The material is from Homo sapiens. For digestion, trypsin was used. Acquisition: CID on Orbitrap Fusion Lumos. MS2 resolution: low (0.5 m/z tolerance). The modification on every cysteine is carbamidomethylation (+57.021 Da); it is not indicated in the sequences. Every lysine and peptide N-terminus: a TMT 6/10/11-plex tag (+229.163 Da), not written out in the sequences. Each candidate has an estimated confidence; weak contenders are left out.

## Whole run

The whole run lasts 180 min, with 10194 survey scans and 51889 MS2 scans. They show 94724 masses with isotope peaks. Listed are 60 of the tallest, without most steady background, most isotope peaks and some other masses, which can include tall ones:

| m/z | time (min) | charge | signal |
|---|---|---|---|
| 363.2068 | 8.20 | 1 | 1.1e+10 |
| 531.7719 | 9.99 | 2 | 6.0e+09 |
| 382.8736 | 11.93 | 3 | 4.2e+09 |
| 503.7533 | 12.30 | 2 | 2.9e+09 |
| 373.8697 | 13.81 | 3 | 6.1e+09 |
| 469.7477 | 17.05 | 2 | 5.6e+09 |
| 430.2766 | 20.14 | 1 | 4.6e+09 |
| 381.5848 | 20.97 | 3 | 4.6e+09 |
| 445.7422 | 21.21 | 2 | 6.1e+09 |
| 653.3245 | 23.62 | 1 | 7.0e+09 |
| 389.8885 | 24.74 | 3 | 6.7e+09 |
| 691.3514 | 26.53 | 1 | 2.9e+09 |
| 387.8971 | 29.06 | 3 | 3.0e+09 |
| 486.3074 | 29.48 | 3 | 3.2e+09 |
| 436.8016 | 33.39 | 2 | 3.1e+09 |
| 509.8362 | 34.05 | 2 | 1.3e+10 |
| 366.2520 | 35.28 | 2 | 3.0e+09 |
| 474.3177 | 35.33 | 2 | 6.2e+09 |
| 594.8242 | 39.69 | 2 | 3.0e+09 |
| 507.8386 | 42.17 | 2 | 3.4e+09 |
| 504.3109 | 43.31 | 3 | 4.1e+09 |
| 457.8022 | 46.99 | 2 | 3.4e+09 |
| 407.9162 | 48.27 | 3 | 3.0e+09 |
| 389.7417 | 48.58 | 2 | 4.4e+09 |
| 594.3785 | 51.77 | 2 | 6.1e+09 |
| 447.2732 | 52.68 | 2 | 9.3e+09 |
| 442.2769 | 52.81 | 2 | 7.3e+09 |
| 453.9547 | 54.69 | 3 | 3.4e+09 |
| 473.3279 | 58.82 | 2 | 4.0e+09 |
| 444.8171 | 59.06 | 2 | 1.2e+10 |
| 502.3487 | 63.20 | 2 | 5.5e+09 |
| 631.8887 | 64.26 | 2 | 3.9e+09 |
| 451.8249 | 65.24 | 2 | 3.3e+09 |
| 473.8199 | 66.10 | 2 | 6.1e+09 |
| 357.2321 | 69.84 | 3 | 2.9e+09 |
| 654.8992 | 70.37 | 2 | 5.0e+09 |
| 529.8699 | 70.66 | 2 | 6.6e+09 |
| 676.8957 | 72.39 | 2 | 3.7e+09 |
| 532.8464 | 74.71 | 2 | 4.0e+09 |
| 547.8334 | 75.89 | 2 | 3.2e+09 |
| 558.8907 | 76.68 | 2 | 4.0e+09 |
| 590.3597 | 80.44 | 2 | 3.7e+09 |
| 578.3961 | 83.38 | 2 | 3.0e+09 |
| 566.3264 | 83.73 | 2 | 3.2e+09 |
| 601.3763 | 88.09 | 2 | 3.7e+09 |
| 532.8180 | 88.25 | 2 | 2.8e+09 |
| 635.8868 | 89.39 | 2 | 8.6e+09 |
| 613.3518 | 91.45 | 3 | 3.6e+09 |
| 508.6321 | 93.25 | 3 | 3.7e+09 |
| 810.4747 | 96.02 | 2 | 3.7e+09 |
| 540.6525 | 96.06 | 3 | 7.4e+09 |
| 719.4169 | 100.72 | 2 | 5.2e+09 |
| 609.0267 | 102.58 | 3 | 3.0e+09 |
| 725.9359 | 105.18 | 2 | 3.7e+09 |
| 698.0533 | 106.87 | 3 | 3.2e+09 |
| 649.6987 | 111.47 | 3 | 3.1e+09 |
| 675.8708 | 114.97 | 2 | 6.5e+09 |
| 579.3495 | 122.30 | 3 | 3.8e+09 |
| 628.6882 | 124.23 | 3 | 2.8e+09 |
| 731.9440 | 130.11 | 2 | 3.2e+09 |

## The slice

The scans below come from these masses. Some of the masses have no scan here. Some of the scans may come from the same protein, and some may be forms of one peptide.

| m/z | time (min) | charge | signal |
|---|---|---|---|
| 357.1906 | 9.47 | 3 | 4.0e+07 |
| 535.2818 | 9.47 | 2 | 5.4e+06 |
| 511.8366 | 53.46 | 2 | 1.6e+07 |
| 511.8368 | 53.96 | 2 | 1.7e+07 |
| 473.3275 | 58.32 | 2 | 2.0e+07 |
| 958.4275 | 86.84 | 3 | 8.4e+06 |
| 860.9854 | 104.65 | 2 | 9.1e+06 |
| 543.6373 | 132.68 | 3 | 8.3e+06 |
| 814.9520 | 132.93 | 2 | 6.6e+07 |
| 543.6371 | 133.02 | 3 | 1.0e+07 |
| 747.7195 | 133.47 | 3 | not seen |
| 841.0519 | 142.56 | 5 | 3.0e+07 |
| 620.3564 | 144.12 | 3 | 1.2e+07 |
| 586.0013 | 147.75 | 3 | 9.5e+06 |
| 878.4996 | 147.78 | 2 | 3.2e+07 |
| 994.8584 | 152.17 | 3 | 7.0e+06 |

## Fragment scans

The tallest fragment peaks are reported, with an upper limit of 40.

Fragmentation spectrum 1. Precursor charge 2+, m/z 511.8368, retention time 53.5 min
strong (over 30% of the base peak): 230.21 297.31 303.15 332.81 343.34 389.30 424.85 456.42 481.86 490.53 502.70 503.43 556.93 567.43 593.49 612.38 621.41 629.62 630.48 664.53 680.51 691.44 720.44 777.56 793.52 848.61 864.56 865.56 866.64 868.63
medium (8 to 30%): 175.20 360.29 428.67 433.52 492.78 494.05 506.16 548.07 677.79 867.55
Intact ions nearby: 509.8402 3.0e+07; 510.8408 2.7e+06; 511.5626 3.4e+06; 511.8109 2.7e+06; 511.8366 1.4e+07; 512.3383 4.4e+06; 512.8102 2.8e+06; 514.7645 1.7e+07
Top candidate: LLHALAR
Confidence in the match: 85%
Not ruled out: ILHALAR (5%); LLHAIAR (5%)
I/L variants: identical fragment masses.
Protein: Transportin-3 (TNPO3, Q9Y5L0) (or a close relative)
Ion assignments (top candidate):
| m/z | ion |
|---|---|
| 175.20 | y1 |
| 567.43 | y5 |
| 680.51 | y6 |
| 343.34 | b1 |
| 456.42 | b2 |
| 593.49 | b3 |
| 664.53 | b4 |
| 777.56 | b5 |
| 848.61 | b6 |
| 502.70 | p-H2O^2 |

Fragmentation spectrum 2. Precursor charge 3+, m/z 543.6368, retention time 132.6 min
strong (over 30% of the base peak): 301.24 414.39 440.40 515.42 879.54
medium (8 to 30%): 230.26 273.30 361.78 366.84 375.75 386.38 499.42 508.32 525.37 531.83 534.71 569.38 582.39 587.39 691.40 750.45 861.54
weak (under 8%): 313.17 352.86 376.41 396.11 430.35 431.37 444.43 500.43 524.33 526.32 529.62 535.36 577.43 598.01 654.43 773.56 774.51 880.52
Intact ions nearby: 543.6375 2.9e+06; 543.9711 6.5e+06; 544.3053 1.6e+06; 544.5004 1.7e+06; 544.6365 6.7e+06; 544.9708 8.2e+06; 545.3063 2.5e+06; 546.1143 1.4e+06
Top candidate: GVNSYPSLFIFR
Confidence in the match: 90%
Protein: DnaJ homolog subfamily C member 10 (DNAJC10, Q8IXB1)
Ion assignments:
| m/z | ion |
|---|---|
| 582.39 | y4 |
| 879.54 | y7 |
| 440.40 | y7^2 |
| 386.38 | b2 |
| 587.39 | b4 |
| 750.45 | b5 |
| 375.75 | b5^2 |
| 524.33 | b8^2 |
| 598.01 | b9^2 |
| 654.43 | b10^2 |
| 861.54 | y7-H2O |
| 431.37 | y7-H2O^2 |
| 569.38 | b4-H2O |
| 515.42 | b8-H2O^2 |
| 880.52 | y7 iso1 |

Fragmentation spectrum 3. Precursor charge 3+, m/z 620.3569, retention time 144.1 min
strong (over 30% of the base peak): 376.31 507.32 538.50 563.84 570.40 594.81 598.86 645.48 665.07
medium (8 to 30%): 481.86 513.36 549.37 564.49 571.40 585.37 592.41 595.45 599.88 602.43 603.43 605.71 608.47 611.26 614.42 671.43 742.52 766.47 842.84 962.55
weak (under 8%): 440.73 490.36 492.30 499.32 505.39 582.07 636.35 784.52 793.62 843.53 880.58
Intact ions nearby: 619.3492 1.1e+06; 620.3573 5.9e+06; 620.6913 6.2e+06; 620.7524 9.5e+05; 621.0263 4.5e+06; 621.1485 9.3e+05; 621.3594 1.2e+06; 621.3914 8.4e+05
Top candidate: LQSDFAALLTGPLQR
Confidence in the match: 90%
Protein: Centromere protein O (CENPO, Q9BU64)
Ion assignments:
| m/z | ion |
|---|---|
| 513.36 | y4 |
| 570.40 | y5 |
| 671.43 | y6 |
| 784.52 | y7 |
| 962.55 | b7 |
| 481.86 | b7^2 |
| 538.50 | b8^2 |
| 594.81 | b9^2 |
| 645.48 | b10^2 |
| 842.84 | b14^2 |
| 880.58 | y8-NH3 |
| 636.35 | b10-H2O^2 |
| 665.07 | b11-H2O^2 |
| 614.42 | p-H2O^3 |
| 571.40 | y5 iso1 |

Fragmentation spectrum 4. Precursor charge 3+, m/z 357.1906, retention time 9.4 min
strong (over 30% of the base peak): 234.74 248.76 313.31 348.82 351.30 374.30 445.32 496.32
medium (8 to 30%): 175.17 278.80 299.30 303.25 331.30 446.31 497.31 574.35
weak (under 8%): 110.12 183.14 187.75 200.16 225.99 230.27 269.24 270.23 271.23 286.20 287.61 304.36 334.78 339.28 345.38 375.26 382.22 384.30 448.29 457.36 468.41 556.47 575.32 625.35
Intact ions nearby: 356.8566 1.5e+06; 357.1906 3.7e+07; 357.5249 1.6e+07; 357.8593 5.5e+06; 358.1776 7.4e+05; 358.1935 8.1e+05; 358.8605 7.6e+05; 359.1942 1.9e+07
Top candidate: EHEAAQR
Confidence in the match: 99%
Protein: tRNA (adenine(58)-N(1))-methyltransferase, mitochondrial (TRMT61B, Q9BVS5)
Ion assignments:
| m/z | ion |
|---|---|
| 175.17 | y1 |
| 303.25 | y2 |
| 374.30 | y3 |
| 187.75 | y3^2 |
| 445.32 | y4 |
| 574.35 | y5 |
| 287.61 | y5^2 |
| 496.32 | b2 |
| 248.76 | b2^2 |
| 625.35 | b3 |
| 313.31 | b3^2 |
| 348.82 | b4^2 |
| 384.30 | b5^2 |
| 448.29 | b6^2 |
| 286.20 | y2-NH3 |
| 278.80 | y5-H2O^2 |
| 331.30 | a1 |
| 468.41 | a2 |
| 351.30 | p-H2O^3 |
| 110.12 | imm(H) |
| 446.31 | y4 iso1 |
| 497.31 | b2 iso1 |
| 575.32 | y5 iso1 |

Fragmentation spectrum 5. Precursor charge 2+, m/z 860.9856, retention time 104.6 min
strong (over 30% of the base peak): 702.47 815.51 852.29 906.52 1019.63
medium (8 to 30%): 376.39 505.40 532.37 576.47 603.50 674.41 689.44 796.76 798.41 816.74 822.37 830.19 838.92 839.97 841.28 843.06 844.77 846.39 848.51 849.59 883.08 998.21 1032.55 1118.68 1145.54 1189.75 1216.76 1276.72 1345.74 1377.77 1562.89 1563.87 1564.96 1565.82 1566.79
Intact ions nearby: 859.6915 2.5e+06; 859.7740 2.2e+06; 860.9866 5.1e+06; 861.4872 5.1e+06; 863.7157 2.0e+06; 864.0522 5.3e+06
Top candidate: NTSAVLGCLAEK
Confidence in the match: 99%
Protein: RING finger and SPRY domain-containing protein 1 (RSPRY1, Q96DX4)
Ion assignments:
| m/z | ion |
|---|---|
| 376.39 | y1 |
| 505.40 | y2 |
| 576.47 | y3 |
| 849.59 | y5 |
| 906.52 | y6 |
| 1019.63 | y7 |
| 1118.68 | y8 |
| 1189.75 | y9 |
| 1276.72 | y10 |
| 1377.77 | y11 |
| 532.37 | b3 |
| 603.50 | b4 |
| 702.47 | b5 |
| 815.51 | b6 |
| 1032.55 | b8 |
| 1145.54 | b9 |
| 1216.76 | b10 |
| 1345.74 | b11 |
| 674.41 | a5 |
| 689.44 | y4 or y11^2 |
| 852.29 | p-H2O^2 |

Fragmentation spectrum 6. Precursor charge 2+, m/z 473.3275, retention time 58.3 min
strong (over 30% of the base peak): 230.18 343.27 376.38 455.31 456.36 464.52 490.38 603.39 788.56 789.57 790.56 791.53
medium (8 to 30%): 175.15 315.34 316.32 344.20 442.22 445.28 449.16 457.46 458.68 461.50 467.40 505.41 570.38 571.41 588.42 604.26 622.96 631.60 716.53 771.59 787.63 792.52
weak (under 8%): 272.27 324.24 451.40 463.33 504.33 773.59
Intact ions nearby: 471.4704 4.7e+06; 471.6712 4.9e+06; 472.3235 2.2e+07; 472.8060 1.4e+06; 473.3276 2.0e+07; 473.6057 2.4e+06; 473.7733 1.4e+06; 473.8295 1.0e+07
Top candidate: unidentified

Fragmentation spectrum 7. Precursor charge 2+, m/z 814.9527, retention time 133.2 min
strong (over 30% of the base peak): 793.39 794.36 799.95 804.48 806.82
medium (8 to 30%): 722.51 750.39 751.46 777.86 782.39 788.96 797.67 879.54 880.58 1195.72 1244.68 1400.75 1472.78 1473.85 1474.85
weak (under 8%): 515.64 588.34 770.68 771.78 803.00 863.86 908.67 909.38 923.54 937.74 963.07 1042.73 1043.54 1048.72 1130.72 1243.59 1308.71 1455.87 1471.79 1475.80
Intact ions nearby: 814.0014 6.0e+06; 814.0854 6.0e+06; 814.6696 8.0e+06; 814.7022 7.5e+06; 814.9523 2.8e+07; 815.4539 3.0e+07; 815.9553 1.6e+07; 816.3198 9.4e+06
Top candidate: GVNSYPSLFIFR
Confidence in the match: 90%
Protein: DnaJ homolog subfamily C member 10 (DNAJC10, Q8IXB1)
Ion assignments:
| m/z | ion |
|---|---|
| 782.39 | y6 |
| 879.54 | y7 |
| 1042.73 | y8 |
| 1243.59 | y10 |
| 750.39 | b5 |
| 722.51 | a5 |
| 806.82 | p-NH3^2 |
| 1043.54 | y8 iso1 |

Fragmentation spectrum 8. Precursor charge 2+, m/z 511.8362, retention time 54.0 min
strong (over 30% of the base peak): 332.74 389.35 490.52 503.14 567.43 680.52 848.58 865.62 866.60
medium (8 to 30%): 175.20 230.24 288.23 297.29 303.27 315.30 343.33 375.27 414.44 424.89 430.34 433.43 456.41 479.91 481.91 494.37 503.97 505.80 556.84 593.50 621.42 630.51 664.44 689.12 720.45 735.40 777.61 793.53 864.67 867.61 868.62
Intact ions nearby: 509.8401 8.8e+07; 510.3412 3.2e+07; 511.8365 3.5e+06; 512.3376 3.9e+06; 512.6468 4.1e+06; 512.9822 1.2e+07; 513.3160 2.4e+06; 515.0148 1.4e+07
Same precursor as scan 1. The peaks in common include scan 1's b2, b3, b4, b5, b6, y1, y5 and y6.
Top candidate: LLHALAR
Confidence in the match: 85%
Not ruled out: ILHALAR (5%); LLHAIAR (5%)
I/L variants: identical fragment masses.
Protein: Transportin-3 (TNPO3, Q9Y5L0) (or a close relative)
Ion assignments (top candidate):
| m/z | ion |
|---|---|
| 175.20 | y1 |
| 430.34 | y4 |
| 567.43 | y5 |
| 680.52 | y6 |
| 343.33 | b1 |
| 456.41 | b2 |
| 593.50 | b3 |
| 664.44 | b4 |
| 332.74 | b4^2 |
| 777.61 | b5 |
| 389.35 | b5^2 |
| 848.58 | b6 |
| 424.89 | b6^2 |
| 315.30 | a1 |
| 503.14 | p-H2O^2 |

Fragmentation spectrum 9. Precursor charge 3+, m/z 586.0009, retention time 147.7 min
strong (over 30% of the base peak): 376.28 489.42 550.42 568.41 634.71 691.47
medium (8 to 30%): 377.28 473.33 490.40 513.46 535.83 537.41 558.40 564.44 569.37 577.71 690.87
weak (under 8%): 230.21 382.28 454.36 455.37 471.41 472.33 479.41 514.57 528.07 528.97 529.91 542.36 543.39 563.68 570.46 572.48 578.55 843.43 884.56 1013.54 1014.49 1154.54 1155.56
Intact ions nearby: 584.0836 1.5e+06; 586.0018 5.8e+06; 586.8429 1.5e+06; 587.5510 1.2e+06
Top candidate: LENYFEELLK
Confidence in the match: 90%
Protein: Transcription intermediary factor 1-alpha (TRIM24, O15164)
Ion assignments:
| m/z | ion |
|---|---|
| 376.28 | y1 |
| 489.42 | y2 |
| 513.46 | b6^2 |
| 1154.54 | b7 |
| 577.71 | b7^2 |
| 634.71 | b8^2 |
| 690.87 | b9^2 |
| 471.41 | y2-H2O |
| 454.36 | b2-H2O |
| 568.41 | b3-H2O |
| 558.40 | a3 |
| 377.28 | y1 iso1 |
| 490.40 | y2 iso1 |
| 569.37 | b3-H2O iso1 |
| 1155.56 | b7 iso1 |

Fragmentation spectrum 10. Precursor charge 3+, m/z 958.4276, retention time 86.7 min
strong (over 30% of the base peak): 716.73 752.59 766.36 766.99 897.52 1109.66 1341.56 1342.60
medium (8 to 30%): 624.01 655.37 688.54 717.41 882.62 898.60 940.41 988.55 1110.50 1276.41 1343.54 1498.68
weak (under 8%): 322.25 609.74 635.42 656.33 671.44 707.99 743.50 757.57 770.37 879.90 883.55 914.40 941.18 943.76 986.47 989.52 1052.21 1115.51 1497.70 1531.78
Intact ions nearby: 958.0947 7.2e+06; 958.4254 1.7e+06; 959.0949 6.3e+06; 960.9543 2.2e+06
Top candidate: HCQLEPDHEGVPEETDDFGEFR as its M+1 isotope
Confidence in the match: 99%
Protein: Transportin-3 (TNPO3, Q9Y5L0)
Ion assignments:
| m/z | ion |
|---|---|
| 322.25 | y2 |
| 770.37 | y6 |
| 986.47 | y8 |
| 1115.51 | y9 |
| 1341.56 | y11 |
| 671.44 | y11^2 |
| 1497.70 | y13 |
| 882.62 | y15^2 |
| 988.55 | y17^2 |
| 897.52 | b5 |
| 624.01 | b8^2 |
| 688.54 | b9^2 |
| 716.73 | b10^2 |
| 1531.78 | b11 |
| 766.36 | b11^2 |
| 1052.21 | b16^2 |
| 1276.41 | b20^2 |
| 757.57 | b11-H2O^2 |
| 655.37 | y5 or b3 |
| 898.60 | b5 iso1 |
| 1342.60 | y11 iso1 |

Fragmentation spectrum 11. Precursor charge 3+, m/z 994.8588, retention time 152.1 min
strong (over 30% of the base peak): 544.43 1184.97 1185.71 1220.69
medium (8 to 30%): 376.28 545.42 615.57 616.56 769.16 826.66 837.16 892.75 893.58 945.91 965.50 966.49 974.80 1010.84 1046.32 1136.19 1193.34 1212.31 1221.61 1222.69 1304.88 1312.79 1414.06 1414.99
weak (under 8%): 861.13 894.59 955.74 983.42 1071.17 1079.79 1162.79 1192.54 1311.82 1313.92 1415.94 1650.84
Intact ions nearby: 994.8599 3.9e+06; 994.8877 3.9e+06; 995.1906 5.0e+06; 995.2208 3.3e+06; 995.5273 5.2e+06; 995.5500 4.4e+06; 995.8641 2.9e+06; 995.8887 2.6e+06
Top candidate: EECFAVGSLSQVIAADLANYAPAK
Confidence in the match: 90%
Protein: Sec1 family domain-containing protein 2 (SCFD2, Q8WU76)
Ion assignments:
| m/z | ion |
|---|---|
| 376.28 | y1 |
| 544.43 | y3 |
| 615.57 | y4 |
| 892.75 | y6 |
| 1312.79 | y23^2 |
| 965.50 | b6 |
| 769.16 | b12^2 |
| 861.13 | b14^2 |
| 1010.84 | b17^2 |
| 1046.32 | b18^2 |
| 1184.97 | b20^2 |
| 545.42 | y3 iso1 |
| 616.56 | y4 iso1 |
| 966.49 | b6 iso1 |

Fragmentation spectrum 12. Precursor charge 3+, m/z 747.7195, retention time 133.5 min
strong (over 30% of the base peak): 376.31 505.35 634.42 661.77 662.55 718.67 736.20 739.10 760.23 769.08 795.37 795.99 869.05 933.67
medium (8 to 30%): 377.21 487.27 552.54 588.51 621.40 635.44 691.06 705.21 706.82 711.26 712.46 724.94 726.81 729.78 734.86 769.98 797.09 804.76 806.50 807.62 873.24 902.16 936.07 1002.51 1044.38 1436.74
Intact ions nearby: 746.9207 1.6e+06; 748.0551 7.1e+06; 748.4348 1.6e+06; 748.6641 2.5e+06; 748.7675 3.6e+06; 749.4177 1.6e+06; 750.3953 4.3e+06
Top candidate: FSTFNDYAFLTAEEK
Confidence in the match: 99%
Protein: RING finger and SPRY domain-containing protein 1 (RSPRY1, Q96DX4)
Ion assignments:
| m/z | ion |
|---|---|
| 376.31 | y1 |
| 505.35 | y2 |
| 634.42 | y3 |
| 806.50 | y5 |
| 588.51 | b8^2 |
| 661.77 | b9^2 |
| 718.67 | b10^2 |
| 769.08 | b11^2 |
| 804.76 | b12^2 |
| 869.05 | b13^2 |
| 933.67 | b14^2 |
| 487.27 | y2-H2O |
| 760.23 | b11-H2O^2 |
| 795.37 | b12-H2O^2 |
| 635.44 | y3 iso1 |
| 807.62 | y5 iso1 |

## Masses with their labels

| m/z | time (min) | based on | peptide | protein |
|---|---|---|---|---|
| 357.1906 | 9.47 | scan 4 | EHEAAQR | TRMT61B |
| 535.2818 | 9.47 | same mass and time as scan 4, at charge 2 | EHEAAQR | TRMT61B |
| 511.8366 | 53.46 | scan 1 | LLHALAR | TNPO3 (or a close relative) |
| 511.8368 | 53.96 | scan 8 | LLHALAR | TNPO3 (or a close relative) |
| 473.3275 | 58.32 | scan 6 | not assigned | - |
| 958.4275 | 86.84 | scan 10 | HCQLEPDHEGVPEETDDFGEFR as its M+1 isotope | TNPO3 |
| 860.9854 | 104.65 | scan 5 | NTSAVLGCLAEK | RSPRY1 |
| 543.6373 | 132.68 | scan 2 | GVNSYPSLFIFR | DNAJC10 |
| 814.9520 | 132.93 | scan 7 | GVNSYPSLFIFR | DNAJC10 |
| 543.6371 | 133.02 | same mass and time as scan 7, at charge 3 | GVNSYPSLFIFR | DNAJC10 |
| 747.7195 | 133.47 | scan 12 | FSTFNDYAFLTAEEK | RSPRY1 |
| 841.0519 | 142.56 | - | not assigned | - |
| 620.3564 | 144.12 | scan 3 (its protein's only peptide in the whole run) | LQSDFAALLTGPLQR | CENPO (rests on one peptide) |
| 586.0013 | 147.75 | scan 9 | LENYFEELLK | TRIM24 |
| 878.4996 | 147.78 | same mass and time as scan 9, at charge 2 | LENYFEELLK | TRIM24 |
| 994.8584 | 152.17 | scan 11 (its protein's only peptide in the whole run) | EECFAVGSLSQVIAADLANYAPAK | SCFD2 (rests on one peptide) |

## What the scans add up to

- Scans 1, 8 and 10: 2 peptides of Transportin-3 (TNPO3, Q9Y5L0). These scans cover residues 372-400 of its 923 residues. 1 of the peptides could also come from a close relative.
- Scans 5 and 12: 2 peptides of RING finger and SPRY domain-containing protein 1 (RSPRY1, Q96DX4). These scans cover residues 201-212 and 491-505 of its 576 residues.